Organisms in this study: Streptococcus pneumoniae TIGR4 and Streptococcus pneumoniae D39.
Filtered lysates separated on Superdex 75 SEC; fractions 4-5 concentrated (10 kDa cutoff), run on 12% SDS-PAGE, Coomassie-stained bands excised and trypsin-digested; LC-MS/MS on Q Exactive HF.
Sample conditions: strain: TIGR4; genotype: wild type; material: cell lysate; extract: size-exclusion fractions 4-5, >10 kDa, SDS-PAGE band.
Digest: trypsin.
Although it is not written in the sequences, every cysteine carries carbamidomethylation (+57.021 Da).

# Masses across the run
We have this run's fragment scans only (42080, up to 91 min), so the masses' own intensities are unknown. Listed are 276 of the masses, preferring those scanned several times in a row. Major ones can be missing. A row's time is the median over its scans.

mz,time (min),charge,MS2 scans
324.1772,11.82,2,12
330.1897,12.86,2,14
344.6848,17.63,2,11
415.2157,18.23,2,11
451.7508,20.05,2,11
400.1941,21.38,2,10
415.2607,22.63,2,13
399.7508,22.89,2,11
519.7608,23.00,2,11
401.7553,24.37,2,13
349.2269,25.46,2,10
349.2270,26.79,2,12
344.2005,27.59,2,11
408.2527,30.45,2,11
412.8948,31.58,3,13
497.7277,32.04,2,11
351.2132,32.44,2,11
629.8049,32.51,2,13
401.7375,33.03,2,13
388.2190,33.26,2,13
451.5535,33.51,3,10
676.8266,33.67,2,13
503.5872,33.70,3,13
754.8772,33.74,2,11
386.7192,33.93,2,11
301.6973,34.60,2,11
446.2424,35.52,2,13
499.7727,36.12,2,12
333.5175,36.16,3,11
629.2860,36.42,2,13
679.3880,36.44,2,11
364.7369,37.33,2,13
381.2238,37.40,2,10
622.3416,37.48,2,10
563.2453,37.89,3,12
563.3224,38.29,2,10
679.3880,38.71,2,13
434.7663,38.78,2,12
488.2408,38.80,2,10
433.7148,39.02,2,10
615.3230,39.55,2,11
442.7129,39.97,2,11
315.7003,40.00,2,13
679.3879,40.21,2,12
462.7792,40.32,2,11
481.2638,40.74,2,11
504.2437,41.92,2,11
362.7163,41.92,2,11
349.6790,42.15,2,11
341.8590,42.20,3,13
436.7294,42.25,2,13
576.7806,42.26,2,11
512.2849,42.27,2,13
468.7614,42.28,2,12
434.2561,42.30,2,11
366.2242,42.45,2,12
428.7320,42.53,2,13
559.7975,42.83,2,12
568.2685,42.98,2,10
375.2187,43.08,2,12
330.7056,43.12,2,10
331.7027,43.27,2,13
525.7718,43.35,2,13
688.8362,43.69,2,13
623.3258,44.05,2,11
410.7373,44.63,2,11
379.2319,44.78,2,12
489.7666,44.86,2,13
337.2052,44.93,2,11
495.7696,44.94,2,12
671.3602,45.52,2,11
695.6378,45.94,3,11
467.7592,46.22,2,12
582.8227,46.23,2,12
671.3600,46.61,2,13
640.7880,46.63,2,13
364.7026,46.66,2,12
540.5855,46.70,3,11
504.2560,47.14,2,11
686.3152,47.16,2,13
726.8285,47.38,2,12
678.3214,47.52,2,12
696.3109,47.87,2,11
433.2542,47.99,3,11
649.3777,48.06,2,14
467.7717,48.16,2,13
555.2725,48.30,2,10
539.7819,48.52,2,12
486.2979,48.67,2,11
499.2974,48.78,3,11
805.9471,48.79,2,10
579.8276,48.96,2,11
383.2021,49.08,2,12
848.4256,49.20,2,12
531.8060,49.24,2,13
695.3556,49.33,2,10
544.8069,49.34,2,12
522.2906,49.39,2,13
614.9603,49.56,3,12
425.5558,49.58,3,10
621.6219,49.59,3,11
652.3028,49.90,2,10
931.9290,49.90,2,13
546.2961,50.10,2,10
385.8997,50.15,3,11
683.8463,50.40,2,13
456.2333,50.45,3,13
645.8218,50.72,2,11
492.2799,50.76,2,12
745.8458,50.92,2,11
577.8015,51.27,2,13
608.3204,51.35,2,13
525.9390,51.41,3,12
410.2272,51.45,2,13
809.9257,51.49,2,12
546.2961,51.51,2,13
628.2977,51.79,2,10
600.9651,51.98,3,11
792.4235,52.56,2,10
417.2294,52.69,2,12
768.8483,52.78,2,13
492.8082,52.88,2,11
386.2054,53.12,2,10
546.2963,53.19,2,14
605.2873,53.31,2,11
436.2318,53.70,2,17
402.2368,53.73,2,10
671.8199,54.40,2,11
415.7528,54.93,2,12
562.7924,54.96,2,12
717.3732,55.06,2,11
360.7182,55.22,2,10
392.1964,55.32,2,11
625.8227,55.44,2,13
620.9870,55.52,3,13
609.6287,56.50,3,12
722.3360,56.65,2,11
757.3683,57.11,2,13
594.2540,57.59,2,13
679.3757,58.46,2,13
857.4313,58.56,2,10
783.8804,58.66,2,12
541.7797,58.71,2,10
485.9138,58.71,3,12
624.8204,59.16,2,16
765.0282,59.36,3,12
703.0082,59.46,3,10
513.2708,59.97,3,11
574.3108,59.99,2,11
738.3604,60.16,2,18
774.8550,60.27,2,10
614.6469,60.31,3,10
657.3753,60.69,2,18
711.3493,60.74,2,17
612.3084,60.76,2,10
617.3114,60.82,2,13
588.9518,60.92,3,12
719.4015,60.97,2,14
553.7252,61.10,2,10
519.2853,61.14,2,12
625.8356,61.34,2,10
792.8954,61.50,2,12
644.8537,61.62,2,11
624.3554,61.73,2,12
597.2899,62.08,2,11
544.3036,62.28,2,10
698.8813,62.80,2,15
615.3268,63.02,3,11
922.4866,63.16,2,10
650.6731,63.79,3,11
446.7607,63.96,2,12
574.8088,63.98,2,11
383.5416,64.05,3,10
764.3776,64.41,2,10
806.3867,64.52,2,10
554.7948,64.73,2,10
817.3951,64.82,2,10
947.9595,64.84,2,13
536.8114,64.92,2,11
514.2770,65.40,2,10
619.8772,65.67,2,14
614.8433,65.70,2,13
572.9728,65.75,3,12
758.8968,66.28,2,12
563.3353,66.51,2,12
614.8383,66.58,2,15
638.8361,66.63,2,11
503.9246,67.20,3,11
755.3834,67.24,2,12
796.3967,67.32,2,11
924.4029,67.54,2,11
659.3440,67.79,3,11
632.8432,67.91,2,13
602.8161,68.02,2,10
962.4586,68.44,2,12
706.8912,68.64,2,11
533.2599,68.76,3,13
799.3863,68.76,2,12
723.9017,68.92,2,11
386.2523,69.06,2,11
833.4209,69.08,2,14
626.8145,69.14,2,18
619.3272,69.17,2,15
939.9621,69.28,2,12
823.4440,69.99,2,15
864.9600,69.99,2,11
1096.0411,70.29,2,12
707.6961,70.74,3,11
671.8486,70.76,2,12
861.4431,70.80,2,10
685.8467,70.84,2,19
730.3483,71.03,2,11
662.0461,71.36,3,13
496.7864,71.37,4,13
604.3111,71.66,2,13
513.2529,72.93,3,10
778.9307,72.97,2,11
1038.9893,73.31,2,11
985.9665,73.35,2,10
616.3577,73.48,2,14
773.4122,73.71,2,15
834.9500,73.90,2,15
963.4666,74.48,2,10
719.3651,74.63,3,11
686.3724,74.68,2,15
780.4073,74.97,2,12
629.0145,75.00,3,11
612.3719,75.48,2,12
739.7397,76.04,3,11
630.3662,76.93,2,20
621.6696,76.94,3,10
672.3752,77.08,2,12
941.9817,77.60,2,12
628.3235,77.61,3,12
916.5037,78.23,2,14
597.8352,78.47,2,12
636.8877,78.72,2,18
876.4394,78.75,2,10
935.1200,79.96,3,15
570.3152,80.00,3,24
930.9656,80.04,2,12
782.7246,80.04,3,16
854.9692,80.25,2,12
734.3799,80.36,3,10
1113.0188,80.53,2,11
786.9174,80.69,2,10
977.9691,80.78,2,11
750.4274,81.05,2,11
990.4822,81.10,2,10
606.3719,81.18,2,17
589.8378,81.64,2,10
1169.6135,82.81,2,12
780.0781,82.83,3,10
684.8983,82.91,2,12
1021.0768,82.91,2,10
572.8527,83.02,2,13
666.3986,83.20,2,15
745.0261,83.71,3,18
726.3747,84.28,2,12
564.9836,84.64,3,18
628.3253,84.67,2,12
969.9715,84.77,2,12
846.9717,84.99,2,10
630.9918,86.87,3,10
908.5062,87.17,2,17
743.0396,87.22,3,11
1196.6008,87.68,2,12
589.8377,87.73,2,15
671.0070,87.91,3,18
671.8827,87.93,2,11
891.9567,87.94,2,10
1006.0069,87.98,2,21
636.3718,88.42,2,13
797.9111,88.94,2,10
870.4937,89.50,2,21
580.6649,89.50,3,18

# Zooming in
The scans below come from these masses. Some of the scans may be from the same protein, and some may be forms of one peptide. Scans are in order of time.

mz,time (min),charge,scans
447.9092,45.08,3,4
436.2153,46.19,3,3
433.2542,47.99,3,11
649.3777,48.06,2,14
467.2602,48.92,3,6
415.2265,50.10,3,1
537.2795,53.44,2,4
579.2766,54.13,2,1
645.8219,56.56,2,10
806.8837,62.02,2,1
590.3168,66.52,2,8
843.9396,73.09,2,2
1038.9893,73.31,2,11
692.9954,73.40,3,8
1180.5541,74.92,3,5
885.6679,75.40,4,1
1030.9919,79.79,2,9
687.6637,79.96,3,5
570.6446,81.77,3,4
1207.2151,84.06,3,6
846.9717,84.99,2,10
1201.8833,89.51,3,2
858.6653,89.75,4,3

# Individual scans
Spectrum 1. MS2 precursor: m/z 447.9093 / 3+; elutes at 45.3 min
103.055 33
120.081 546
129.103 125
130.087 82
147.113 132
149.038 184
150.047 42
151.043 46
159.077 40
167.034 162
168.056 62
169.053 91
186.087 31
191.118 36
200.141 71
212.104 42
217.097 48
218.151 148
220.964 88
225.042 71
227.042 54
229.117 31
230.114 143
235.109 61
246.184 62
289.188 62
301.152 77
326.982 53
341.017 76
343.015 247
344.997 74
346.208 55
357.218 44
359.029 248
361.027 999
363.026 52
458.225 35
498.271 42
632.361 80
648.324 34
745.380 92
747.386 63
Top candidate: AGAANIVPNSTGAAK (confidence 90%)
Protein: Glyceraldehyde-3-phosphate dehydrogenase (gap, A0A0H2ZNS0)
Fragment annotation: 218.151 y2, 147.113 y1, 129.103 y1-H2O, 745.380 y8, 130.087 y1-NH3, 200.141 y2-H2O, 289.188 y3, 346.208 y4, 498.271 b6, 648.324 y7

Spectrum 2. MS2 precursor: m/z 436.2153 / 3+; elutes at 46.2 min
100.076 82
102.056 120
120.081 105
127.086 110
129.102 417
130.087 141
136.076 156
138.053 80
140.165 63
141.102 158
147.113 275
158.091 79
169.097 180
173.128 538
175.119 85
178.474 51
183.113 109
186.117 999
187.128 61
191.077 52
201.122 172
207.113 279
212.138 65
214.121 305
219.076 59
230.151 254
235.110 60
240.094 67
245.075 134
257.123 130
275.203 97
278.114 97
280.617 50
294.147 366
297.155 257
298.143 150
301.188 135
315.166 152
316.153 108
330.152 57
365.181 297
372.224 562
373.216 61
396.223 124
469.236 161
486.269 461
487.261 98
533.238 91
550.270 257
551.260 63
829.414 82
Top candidate: NVTVDEVNAAM(ox)K (confidence 99%)
Protein: Glyceraldehyde-3-phosphate dehydrogenase (gap, A0A0H2ZNS0)
Fragment annotation: 372.224 y4-CH4SO, 486.269 y5-CH4SO, 129.102 y1-H2O, 294.147 y2, 214.121 b2, 365.181 y3, 147.113 y1, 550.270 y5, 297.155 b3-H2O, 230.151 y2-CH4SO, 315.166 b3, 298.143 b3-NH3, 130.087 y1-NH3, 301.188 y3-CH4SO, 257.123 int(NAA), 396.223 b4-H2O, 102.056 immonium E, 316.153 int(TVD), 533.238 y5-NH3

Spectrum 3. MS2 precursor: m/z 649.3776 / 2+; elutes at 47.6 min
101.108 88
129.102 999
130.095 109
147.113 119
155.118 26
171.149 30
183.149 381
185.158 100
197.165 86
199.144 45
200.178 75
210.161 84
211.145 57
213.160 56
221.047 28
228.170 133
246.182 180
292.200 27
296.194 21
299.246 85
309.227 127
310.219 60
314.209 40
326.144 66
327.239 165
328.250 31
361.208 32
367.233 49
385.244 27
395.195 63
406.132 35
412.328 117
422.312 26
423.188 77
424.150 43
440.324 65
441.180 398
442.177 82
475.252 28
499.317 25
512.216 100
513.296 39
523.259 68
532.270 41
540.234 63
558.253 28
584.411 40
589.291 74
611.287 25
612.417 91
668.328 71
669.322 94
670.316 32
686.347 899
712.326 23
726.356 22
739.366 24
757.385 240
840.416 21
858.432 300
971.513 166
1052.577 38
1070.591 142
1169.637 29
Top candidate: KVVITAPGGNDVK (confidence 99%)
Protein: Glyceraldehyde-3-phosphate dehydrogenase (gap, A0A0H2ZNS0)
Fragment annotation: 129.102 y1-H2O, 686.347 y7, 858.432 y9, 757.385 y8, 246.182 y2, 971.513 y10, 327.239 b3, 1070.591 y11, 228.170 b2, 309.227 b3-H2O, 147.113 y1, 412.328 a4, 669.322 y7-NH3, 101.108 a1, 299.246 a3, 210.161 b2-H2O, 200.178 a2, 589.291 y6, 326.144 int(PGGN), 440.324 b4, 211.145 b2-NH3, 213.160 int(VI), 199.144 int(VV), 532.270 y5, 314.209 int(VIT), 1052.577 b11, 361.208 y3, 171.149 int(VV-CO), 475.252 y4, 385.244 int(VITA), 422.312 b4-H2O, 840.416 y9-H2O

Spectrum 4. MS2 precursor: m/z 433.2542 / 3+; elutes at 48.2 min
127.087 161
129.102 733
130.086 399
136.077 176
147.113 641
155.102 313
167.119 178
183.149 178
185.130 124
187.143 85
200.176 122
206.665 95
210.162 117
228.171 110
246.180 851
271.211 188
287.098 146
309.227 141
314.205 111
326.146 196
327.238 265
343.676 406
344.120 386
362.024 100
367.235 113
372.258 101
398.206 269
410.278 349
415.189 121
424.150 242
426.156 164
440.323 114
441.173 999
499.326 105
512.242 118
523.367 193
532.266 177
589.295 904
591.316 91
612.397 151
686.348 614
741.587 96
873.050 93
The same neutral mass as scan 3, at another charge. Shared peaks include that scan's b2, b3, b4, y1, y2, y5, y6 and y7.
Top candidate: KVVITAPGGNDVK (confidence 99%)
Protein: Glyceraldehyde-3-phosphate dehydrogenase (gap, A0A0H2ZNS0)
Fragment annotation: 441.173 int(PGGND), 589.295 y6, 246.180 y2, 129.102 y1-H2O, 147.113 y1, 686.348 y7, 343.676 y7 2+, 130.086 y1-NH3, 344.120 int(GGND), 327.238 b3, 326.146 int(PGGN), 523.367 b5-H2O, 532.266 y5, 612.397 b6, 287.098 int(GND), 309.227 b3-H2O, 200.176 a2, 210.162 b2-H2O, 440.323 b4, 314.205 int(VIT), 228.171 b2

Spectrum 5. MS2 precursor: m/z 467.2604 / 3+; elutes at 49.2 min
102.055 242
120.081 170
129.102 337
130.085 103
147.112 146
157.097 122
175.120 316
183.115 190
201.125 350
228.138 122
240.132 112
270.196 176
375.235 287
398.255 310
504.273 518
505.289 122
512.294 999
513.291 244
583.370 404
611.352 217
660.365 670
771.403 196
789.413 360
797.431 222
Top candidate: RIQNVEGVEVTR (confidence 99%)
Protein: Glyceraldehyde-3-phosphate dehydrogenase (gap, A0A0H2ZNS0)
Fragment annotation: 512.294 b4, 660.365 y6, 504.273 y4, 583.370 a5, 789.413 y7, 201.125 int(VT), 129.102 int(GV-CO), 175.120 y1, 398.255 b3, 375.235 y3, 102.055 immonium E, 797.431 b7, 611.352 b5, 771.403 y7-H2O, 183.115 int(VT-H2O), 270.196 b2, 157.097 int(GV)

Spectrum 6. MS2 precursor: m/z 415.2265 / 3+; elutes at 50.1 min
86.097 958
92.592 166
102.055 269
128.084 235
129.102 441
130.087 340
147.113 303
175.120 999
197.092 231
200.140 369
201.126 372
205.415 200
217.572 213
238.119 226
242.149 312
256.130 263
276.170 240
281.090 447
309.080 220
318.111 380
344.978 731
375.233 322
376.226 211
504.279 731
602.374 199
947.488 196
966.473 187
Relative to scan 5, the neutral mass is about 156.10 Da lighter. The peaks in common include scan 5's y1, y3 and y4. Shifted by that mass: scan 5's b3 to 242.149 (b2 here).
Top candidate: IQNVEGVEVTR (confidence 99%)
Protein: Glyceraldehyde-3-phosphate dehydrogenase (gap, A0A0H2ZNS0)
Fragment annotation: 175.120 y1, 86.097 immonium L/I, 504.279 y4, 375.233 y3, 242.149 b2, 102.055 immonium E, 276.170 y2

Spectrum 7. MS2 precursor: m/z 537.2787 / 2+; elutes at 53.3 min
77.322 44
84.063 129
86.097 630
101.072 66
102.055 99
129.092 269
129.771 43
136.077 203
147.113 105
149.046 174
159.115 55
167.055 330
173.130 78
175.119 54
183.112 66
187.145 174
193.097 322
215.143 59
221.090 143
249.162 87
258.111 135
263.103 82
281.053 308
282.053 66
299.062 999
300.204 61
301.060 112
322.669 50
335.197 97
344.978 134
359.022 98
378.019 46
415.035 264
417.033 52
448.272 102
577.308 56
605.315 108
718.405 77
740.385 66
Top candidate: GYIYEISTK (confidence 99%)
Protein: Branched-chain amino acid transport system carrier protein (brnQ, A0A0H2ZQD0)
Fragment annotation: 86.097 immonium L/I, 193.097 a2, 136.077 immonium Y, 221.090 b2, 147.113 y1, 448.272 y4, 102.055 immonium E, 335.197 y3, 740.385 y6, 577.308 y5

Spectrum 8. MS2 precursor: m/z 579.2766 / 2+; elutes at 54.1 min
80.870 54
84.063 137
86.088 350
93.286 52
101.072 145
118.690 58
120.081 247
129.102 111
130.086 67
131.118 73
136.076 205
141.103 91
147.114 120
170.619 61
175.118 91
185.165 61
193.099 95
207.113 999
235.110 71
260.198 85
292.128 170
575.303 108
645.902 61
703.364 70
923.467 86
Top candidate: SFGYQADELK (confidence 99%)
Protein: ABC transporter, ATP-binding/permease protein (SPD_1622, A0A0H2ZML2)
Fragment annotation: 207.113 a2, 120.081 immonium F, 136.076 immonium Y, 292.128 b3, 101.072 immonium Q, 147.114 y1, 129.102 y1-H2O, 575.303 y5, 260.198 y2, 235.110 b2, 703.364 y6, 130.086 y1-NH3

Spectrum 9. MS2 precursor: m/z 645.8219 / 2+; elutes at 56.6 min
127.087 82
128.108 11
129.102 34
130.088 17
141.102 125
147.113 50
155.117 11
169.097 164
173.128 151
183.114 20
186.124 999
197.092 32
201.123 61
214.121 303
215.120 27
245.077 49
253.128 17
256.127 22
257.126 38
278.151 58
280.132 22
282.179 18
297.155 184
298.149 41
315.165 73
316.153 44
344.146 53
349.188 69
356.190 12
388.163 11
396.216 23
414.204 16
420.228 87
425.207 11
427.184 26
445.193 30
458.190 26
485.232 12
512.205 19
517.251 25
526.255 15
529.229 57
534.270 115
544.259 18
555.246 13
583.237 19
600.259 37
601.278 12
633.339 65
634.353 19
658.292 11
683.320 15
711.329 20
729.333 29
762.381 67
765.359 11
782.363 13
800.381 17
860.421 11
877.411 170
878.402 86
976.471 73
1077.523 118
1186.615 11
Compared with scan 2, the neutral mass is about 15.99 Da lighter. The peaks in common include that scan's b2, b3 and y1. Moved by the same mass: that scan's y2 to 278.151, y3 to 349.188, y5 to 534.270.
Top candidate: NVTVDEVNAAMK (confidence 99%)
Protein: Glyceraldehyde-3-phosphate dehydrogenase (gap, A0A0H2ZNS0)
Fragment annotation: 186.124 a2, 214.121 b2, 297.155 b3-H2O, 877.411 y8, 173.128 int(VT-CO), 1077.523 y10, 534.270 y5, 420.228 y4, 315.165 b3, 976.471 y9, 349.188 y3, 762.381 y7, 633.339 y6, 201.123 int(VT), 278.151 y2, 344.146 int(VDE), 147.113 y1, 245.077 int(DE), 257.126 int(NAA), 129.102 y1-H2O, 197.092 b2-NH3, 445.193 int(TVDE), 458.190 int(DEVN), 517.251 y5-NH3, 183.114 int(VT-H2O), 130.088 y1-NH3, 356.190 int(VNAA), 658.292 b6, 388.163 int(NAAM)

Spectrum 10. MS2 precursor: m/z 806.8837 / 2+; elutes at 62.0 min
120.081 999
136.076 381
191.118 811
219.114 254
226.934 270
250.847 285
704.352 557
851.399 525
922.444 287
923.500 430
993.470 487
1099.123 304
Top candidate: AFGESQAAFSELNNK (confidence 60%)
Protein: ABC transporter, ATP-binding/permease protein (SPD_1622, A0A0H2ZML2), if the peptide is right
Fragment annotation: 120.081 immonium F, 191.118 a2, 704.352 y6, 219.114 b2

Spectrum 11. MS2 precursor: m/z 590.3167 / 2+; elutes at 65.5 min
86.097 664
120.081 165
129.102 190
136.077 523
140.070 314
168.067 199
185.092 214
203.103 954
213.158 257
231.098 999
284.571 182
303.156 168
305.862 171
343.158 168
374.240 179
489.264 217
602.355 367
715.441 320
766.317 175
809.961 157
Top candidate: TEYAIIDNLK (confidence 99%)
Protein: ABC transporter, ATP-binding/permease protein (SPD_1622, A0A0H2ZML2)
Fragment annotation: 231.098 b2, 203.103 a2, 86.097 immonium L/I, 136.077 immonium Y, 602.355 y5, 715.441 y6, 489.264 y4, 129.102 y1-H2O, 374.240 y3

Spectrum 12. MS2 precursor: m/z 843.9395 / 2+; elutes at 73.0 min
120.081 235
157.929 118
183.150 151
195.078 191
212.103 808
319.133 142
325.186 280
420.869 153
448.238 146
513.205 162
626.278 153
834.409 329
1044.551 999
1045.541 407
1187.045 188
Top candidate: FGNPNLPLSAVEEATK (confidence 40%) or FGNPNLPISAVEEATK (confidence 20%)
I/L variants: identical fragment masses.
Protein: ABC transporter, ATP-binding/permease protein (SPD_1622, A0A0H2ZML2), if the peptide is right
Fragment annotation (top candidate): 1044.551 y10, 212.103 int(NP), 834.409 y8, 325.186 int(PNL), 120.081 immonium F, 513.205 b5-NH3, 448.238 y4

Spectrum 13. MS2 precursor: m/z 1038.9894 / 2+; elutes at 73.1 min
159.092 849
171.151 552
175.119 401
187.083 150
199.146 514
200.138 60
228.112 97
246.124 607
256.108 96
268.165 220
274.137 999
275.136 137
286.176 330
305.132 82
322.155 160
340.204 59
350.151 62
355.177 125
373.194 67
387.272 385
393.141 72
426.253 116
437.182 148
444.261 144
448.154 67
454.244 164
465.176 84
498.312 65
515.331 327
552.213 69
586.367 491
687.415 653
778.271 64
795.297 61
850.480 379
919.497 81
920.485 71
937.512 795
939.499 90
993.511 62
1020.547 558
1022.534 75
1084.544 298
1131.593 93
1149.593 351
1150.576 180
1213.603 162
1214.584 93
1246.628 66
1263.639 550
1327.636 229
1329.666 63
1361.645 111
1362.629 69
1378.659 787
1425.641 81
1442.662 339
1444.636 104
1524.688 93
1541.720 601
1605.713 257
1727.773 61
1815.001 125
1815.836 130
Top candidate: VVSWYDNEM(ox)SYTAQLVR (confidence 99%)
Protein: Glyceraldehyde-3-phosphate dehydrogenase (gap, A0A0H2ZNS0)
Fragment annotation: 159.092 immonium W, 937.512 y8, 1378.659 y12-CH4SO, 687.415 y6, 1541.720 y13-CH4SO, 1020.547 y9-CH4SO, 171.151 a2, 1263.639 y11-CH4SO, 199.146 b2, 586.367 y5, 175.119 y1, 387.272 y3, 850.480 y7, 1149.593 y10-CH4SO, 1442.662 y12, 286.176 b3, 515.331 y4, 1084.544 y9, 1605.713 y13, 1327.636 y11, 268.165 b3-H2O, 454.244 b4-H2O, 1213.603 y10, 322.155 int(WY-CO), 437.182 int(SWY), 465.176 int(WYD), 919.497 y8-H2O, 1425.641 y12-NH3, 393.141 int(YDN), 920.485 y8-NH3, 552.213 int(SWYD), 350.151 int(WY)

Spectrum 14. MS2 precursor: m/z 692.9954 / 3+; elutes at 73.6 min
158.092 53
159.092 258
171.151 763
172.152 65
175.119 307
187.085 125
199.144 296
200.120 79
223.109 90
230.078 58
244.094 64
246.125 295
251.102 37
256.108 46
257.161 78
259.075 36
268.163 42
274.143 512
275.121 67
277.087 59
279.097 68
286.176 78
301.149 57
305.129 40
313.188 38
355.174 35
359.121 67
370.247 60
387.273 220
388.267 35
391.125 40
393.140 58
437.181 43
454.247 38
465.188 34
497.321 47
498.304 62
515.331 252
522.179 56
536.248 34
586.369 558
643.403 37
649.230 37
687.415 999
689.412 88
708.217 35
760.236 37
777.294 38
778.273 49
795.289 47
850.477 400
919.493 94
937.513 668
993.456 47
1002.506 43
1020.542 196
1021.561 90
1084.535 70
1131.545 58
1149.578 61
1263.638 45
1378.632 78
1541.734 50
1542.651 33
The same neutral mass as scan 13, in a different charge state. Recurring here: scan 13's y1, y3, y4, y5, y6, y7, y8 and y9.
Top candidate: VVSWYDNEM(ox)SYTAQLVR (confidence 99%)
Protein: Glyceraldehyde-3-phosphate dehydrogenase (gap, A0A0H2ZNS0)
Fragment annotation: 687.415 y6, 171.151 a2, 937.513 y8, 586.369 y5, 850.477 y7, 175.119 y1, 199.144 b2, 159.092 immonium W, 515.331 y4, 387.273 y3, 1020.542 y9-CH4SO, 919.493 y8-H2O, 223.109 int(SY-CO), 257.161 y2-NH3, 286.176 b3, 1084.535 y9, 279.097 int(YD), 359.121 int(DNE), 172.152 a2 iso1, 244.094 int(NE), 498.304 y4-NH3, 370.247 y3-NH3, 277.087 int(EM(ox)), 230.078 int(DN), 393.140 int(YDN), 301.149 int(TAQ), 158.092 y1-NH3, 1541.734 y13-CH4SO, 497.321 y4-H2O, 1263.638 y11-CH4SO, 437.181 int(SWY), 268.163 b3-H2O, 313.188 int(AQL), 454.247 b4-H2O, 251.102 int(SY), 259.075 int(EM(ox)-H2O), 536.248 int(VSWY)

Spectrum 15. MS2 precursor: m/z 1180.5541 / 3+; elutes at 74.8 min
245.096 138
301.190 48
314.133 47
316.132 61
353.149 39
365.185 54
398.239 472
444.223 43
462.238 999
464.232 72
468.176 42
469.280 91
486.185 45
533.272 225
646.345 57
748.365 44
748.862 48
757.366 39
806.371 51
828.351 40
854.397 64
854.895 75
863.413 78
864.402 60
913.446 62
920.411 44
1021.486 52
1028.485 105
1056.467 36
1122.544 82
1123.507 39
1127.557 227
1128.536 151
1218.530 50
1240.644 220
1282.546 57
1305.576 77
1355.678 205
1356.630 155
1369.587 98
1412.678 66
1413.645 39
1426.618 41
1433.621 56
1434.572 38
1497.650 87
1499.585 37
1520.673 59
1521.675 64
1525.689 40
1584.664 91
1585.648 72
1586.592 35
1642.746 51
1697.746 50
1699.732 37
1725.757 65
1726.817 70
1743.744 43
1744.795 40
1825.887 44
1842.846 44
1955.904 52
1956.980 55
Top candidate: TVVFNTNHDVLDGTETVISGASCTTNCLAPM(ox)AK (confidence 99%)
Protein: Glyceraldehyde-3-phosphate dehydrogenase (gap, A0A0H2ZNS0)
Fragment annotation: 462.238 y4, 398.239 y4-CH4SO, 1127.557 b10, 533.272 y5, 1240.644 b11, 1355.678 b12, 245.096 int(PM(ox)), 1028.485 b9, 1369.587 y12, 1584.664 y15, 1497.650 y14, 1122.544 y10, 863.413 b16-H2O 2+, 1305.576 y25-NH3 2+, 1726.817 b16-NH3, 1412.678 b13, 1521.675 y15-CH4SO iso1, 913.446 b8, 316.132 int(APM(ox)), 1520.673 y15-CH4SO, 1282.546 y11, 365.185 y3, 1021.486 y9, 1642.746 b15, 1697.746 y16, 748.862 b14-NH3 2+, 1825.887 b17-NH3, 748.365 b14-H2O 2+, 757.366 b14 2+

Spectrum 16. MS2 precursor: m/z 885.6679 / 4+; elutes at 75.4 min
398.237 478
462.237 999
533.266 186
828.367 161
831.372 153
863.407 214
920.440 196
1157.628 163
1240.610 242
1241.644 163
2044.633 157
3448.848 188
Top candidate: TVVFNTNHDVLDGTETVISGASCTTNCLAPM(ox)AK (confidence 60%)
Protein: Glyceraldehyde-3-phosphate dehydrogenase (gap, A0A0H2ZNS0), if the peptide is right
Fragment annotation: 462.237 y4, 398.237 y4-CH4SO, 1240.610 b11, 863.407 b16-H2O 2+, 920.440 y8, 533.266 y5

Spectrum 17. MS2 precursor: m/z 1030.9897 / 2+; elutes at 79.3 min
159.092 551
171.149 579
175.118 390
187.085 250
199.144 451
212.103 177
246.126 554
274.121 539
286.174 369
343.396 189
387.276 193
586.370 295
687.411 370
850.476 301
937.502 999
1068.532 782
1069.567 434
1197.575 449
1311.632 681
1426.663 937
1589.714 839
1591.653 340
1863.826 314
Compared with scan 13, this peptide measures about 16.00 Da lighter. The peaks in common include that scan's b2, b3, y1, y3, y5, y6, y7 and y8. Shifted by that mass: that scan's y9 to 1068.532, y11 to 1311.632, y12 to 1426.663, y13 to 1589.714.
Top candidate: VVSWYDNEMSYTAQLVR (confidence 99%)
Protein: Glyceraldehyde-3-phosphate dehydrogenase (gap, A0A0H2ZNS0)
Fragment annotation: 937.502 y8, 1426.663 y12, 1589.714 y13, 1068.532 y9, 1311.632 y11, 171.149 a2, 159.092 immonium W, 199.144 b2, 1197.575 y10, 175.118 y1, 687.411 y6, 286.174 b3, 850.476 y7, 586.370 y5, 387.276 y3

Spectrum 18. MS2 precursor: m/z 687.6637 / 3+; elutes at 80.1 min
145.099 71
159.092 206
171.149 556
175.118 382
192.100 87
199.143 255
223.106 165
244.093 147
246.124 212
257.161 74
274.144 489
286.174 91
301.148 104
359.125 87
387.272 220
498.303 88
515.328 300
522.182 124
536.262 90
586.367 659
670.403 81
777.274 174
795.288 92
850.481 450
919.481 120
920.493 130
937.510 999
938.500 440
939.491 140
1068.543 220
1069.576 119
The same neutral mass as scan 17, in a different charge state. Recurring here: that scan's b2, b3, y1, y3, y5, y7, y8 and y9.
Top candidate: VVSWYDNEMSYTAQLVR (confidence 99%)
Protein: Glyceraldehyde-3-phosphate dehydrogenase (gap, A0A0H2ZNS0)
Fragment annotation: 937.510 y8, 586.367 y5, 171.149 a2, 850.481 y7, 175.118 y1, 515.328 y4, 199.143 b2, 387.272 y3, 1068.543 y9, 159.092 immonium W, 244.093 int(NE), 920.493 y8-NH3, 522.182 int(YDNE), 919.481 y8-H2O, 301.148 int(TAQ), 286.174 b3, 498.303 y4-NH3, 257.161 y2-NH3

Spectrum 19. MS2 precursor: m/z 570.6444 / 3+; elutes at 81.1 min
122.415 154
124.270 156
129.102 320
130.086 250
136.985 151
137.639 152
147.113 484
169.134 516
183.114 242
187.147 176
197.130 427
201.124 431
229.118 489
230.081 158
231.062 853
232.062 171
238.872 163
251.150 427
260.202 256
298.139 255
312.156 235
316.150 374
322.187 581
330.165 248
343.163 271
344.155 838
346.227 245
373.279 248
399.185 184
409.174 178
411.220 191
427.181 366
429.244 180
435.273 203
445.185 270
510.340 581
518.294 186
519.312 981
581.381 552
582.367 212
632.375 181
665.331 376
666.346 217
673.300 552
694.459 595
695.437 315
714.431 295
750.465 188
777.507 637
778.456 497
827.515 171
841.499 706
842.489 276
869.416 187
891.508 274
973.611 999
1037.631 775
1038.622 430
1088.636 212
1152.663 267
Top candidate: IN(deam)DLTDPVM(ox)LAHLLK (confidence 95%)
Protein: Glyceraldehyde-3-phosphate dehydrogenase (gap, A0A0H2ZNS0)
Fragment annotation: 519.312 y9 2+, 1037.631 y9, 841.499 y7, 694.459 y6, 510.340 y4, 322.187 int(LAH), 581.381 y5, 673.300 b6, 229.118 b2, 147.113 y1, 201.124 a2, 316.150 a3, 129.102 y1-H2O, 1152.663 y10, 260.202 y2, 130.086 y1-NH3, 373.279 y3, 330.165 int(DLT), 312.156 int(DPV), 435.273 int(LAHL), 869.416 b8, 187.147 y3 2+

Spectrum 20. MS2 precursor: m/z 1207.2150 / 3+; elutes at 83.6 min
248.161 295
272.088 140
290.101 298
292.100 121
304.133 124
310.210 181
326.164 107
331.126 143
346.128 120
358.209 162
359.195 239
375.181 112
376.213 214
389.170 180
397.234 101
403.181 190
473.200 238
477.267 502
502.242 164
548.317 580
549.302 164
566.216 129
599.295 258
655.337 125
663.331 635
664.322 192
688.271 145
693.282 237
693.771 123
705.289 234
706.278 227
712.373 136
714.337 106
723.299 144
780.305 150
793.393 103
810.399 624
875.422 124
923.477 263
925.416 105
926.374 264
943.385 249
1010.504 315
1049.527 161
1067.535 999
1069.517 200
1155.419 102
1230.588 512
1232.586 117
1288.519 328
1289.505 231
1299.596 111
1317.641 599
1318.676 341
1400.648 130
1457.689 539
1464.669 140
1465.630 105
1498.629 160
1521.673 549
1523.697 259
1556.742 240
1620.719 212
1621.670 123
Top candidate: AASNESYGYTEDPIVSSDIVGM(ox)SYGSLFDATQTK (confidence 99%)
Protein: Glyceraldehyde-3-phosphate dehydrogenase (gap, A0A0H2ZNS0)
Fragment annotation: 1067.535 y10, 663.331 y6, 810.399 y7, 1317.641 y12, 1521.673 y14, 1457.689 y14-CH4SO, 1230.588 y11, 477.267 y4, 1288.519 b12, 1010.504 y9, 290.101 int(SSD), 248.161 y2, 923.477 y8, 943.385 b9, 359.195 y3-NH3, 473.200 b5, 705.289 b7-H2O, 706.278 b7-NH3, 376.213 y3, 403.181 int(SSDI), 358.209 y3-H2O, 1049.527 y10-H2O, 1498.629 b14, 780.305 b8, 723.299 b7, 331.126 int(SNE), 272.088 int(SSD-H2O), 1464.669 y13, 304.133 int(VGM(ox)), 1299.596 y12-H2O

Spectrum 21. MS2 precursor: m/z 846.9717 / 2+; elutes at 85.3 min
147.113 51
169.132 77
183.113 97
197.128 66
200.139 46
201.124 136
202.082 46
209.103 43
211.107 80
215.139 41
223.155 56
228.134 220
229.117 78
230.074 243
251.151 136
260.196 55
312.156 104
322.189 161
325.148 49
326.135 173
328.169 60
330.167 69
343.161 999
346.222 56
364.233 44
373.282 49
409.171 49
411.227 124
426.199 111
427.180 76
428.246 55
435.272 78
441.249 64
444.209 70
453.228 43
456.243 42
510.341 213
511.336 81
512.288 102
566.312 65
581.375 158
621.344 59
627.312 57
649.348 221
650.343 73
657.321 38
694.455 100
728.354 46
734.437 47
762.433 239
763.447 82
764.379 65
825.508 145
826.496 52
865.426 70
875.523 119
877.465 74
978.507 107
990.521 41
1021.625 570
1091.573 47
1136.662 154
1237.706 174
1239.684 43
Relative to scan 19, the neutral mass is about 16.98 Da lighter. Shared peaks include scan 19's y1, y2, y3, y4, y5 and y6.
Top candidate: INDLTDPVMLAHLLK (confidence 99%)
Protein: Glyceraldehyde-3-phosphate dehydrogenase (gap, A0A0H2ZNS0)
Fragment annotation: 343.161 b3, 1021.625 y9, 649.348 int(PVMLAH), 228.134 b2, 510.341 y4, 1237.706 y11, 326.135 b3-NH3, 322.189 int(LAH), 581.375 y5, 1136.662 y10, 825.508 y7, 201.124 int(DL-CO), 251.151 int(HL), 312.156 int(DPV), 512.288 int(PVMLA), 694.455 y6, 211.107 b2-NH3, 229.117 int(DL), 435.272 int(LAHL), 444.209 int(NDLT), 330.167 int(DLT), 197.128 int(PV), 328.169 int(PVM), 223.155 int(HL-CO), 260.196 y2, 147.113 y1, 373.282 y3, 325.148 b3-H2O, 200.139 a2, 364.233 int(HLL), 209.103 int(AH), 453.228 int(MLAH), 456.243 b4, 215.139 int(LT)

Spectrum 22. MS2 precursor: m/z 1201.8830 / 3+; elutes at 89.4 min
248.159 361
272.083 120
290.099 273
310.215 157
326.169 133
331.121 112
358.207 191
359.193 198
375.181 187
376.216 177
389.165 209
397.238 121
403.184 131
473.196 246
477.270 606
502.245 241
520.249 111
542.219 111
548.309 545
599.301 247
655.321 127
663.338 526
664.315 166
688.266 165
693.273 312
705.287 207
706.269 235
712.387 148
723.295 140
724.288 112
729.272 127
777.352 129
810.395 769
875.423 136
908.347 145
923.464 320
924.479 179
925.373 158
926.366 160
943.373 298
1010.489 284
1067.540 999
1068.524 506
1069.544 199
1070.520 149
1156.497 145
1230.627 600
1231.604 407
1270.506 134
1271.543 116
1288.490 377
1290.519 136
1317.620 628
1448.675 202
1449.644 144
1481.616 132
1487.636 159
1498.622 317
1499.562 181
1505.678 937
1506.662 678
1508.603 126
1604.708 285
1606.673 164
Against scan 20, the neutral mass is about 16.00 Da lighter. The peaks in common include that scan's y2, y3, y4, y6, y7, y8, y10 and y12. Moved by the same mass: that scan's y13 to 1448.675, y14 to 1505.678.
Top candidate: AASNESYGYTEDPIVSSDIVGMSYGSLFDATQTK (confidence 90%)
Protein: Glyceraldehyde-3-phosphate dehydrogenase (gap, A0A0H2ZNS0)
Fragment annotation: 1067.540 y10, 1505.678 y14, 810.395 y7, 1317.620 y12, 477.270 y4, 548.309 y5, 663.338 y6, 1288.490 b12, 248.159 y2, 923.464 y8, 1498.622 b14, 943.373 b9, 290.099 int(SSD), 599.301 int(PIVSSD), 473.196 b5, 706.269 b7-NH3, 389.165 int(VSSD), 705.287 b7-H2O, 1448.675 y13, 359.193 y3-NH3, 358.207 y3-H2O, 376.216 y3, 926.366 b9-NH3, 925.373 b9-H2O, 723.295 b7, 1270.506 b12-H2O, 326.169 int(DPI), 1481.616 b14-NH3, 331.121 int(SNE), 542.219 b6-H2O

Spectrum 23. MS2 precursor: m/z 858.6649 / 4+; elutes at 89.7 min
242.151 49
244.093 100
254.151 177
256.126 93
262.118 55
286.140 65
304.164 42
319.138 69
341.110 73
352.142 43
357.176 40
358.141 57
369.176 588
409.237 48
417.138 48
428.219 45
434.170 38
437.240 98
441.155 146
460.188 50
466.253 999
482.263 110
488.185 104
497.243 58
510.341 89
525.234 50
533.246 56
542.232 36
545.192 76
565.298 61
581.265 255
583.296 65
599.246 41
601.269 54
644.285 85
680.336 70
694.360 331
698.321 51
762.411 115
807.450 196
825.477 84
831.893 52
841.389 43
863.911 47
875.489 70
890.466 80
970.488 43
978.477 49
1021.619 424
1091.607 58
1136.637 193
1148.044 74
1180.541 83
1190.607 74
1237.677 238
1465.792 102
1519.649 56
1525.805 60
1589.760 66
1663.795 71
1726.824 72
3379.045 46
Top candidate: ALQDNFGVVEGLM(ox)TTIHAYTGDQM(ox)ILDGPHR (confidence 60%)
Protein: Glyceraldehyde-3-phosphate dehydrogenase (gap, A0A0H2ZNS0), if the peptide is right
Fragment annotation: 466.253 y4, 694.360 y6, 807.450 y7, 1180.541 y10-NH3, 1190.607 y11-CH4SO, 1726.824 y15, 1589.760 y14, 358.141 int(QDN), 525.234 b5-NH3, 409.237 y3, 863.911 y15 2+, 428.219 b4, 434.170 int(DNFG)

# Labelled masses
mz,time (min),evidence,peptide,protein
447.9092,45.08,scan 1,AGAANIVPNSTGAAK,gap
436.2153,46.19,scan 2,NVTVDEVNAAM(ox)K,gap
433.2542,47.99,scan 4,KVVITAPGGNDVK,gap
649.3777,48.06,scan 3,KVVITAPGGNDVK,gap
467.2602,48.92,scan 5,RIQNVEGVEVTR,gap
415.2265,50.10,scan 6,IQNVEGVEVTR,gap
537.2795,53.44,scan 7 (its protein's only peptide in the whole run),GYIYEISTK,brnQ (rests on one peptide)
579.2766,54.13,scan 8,SFGYQADELK,"ABC transporter, ATP-binding/permease protein (A0A0H2ZML2)"
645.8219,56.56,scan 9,NVTVDEVNAAMK,gap
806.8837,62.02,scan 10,AFGESQAAFSELNNK (uncertain),"ABC transporter, ATP-binding/permease protein (A0A0H2ZML2), if the peptide is right"
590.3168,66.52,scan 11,TEYAIIDNLK,"ABC transporter, ATP-binding/permease protein (A0A0H2ZML2)"
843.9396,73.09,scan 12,FGNPNLPLSAVEEATK (only a guess),"ABC transporter, ATP-binding/permease protein (A0A0H2ZML2), if the peptide is right"
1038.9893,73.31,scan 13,VVSWYDNEM(ox)SYTAQLVR,gap
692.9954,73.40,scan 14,VVSWYDNEM(ox)SYTAQLVR,gap
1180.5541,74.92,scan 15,TVVFNTNHDVLDGTETVISGASCTTNCLAPM(ox)AK,gap
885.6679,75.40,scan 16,TVVFNTNHDVLDGTETVISGASCTTNCLAPM(ox)AK (uncertain),"gap, if the peptide is right"
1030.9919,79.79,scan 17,VVSWYDNEMSYTAQLVR,gap
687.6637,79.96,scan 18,VVSWYDNEMSYTAQLVR,gap
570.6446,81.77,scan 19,IN(deam)DLTDPVM(ox)LAHLLK,gap
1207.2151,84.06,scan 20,AASNESYGYTEDPIVSSDIVGM(ox)SYGSLFDATQTK,gap
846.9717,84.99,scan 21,INDLTDPVMLAHLLK,gap
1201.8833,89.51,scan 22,AASNESYGYTEDPIVSSDIVGMSYGSLFDATQTK,gap
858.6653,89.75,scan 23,ALQDNFGVVEGLM(ox)TTIHAYTGDQM(ox)ILDGPHR (uncertain),"gap, if the peptide is right"

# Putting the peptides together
- Scans 1, 2, 3, 4, 5, 6, 9, 13, 14, 15, 17, 18, 19, 20, 21 and 22: 9 peptides of Glyceraldehyde-3-phosphate dehydrogenase (gap, A0A0H2ZNS0). These scans cover residues 20-46, 116-161, 201-215, 252-297 and 309-325 of its 335 residues. Scans 16 and 23 may belong here too.
- Scans 8 and 11: 2 peptides of ABC transporter, ATP-binding/permease protein (SPD_1622, A0A0H2ZML2). These scans cover residues 212-221 and 506-515 of its 581 residues. Scans 10 and 12 may belong here too.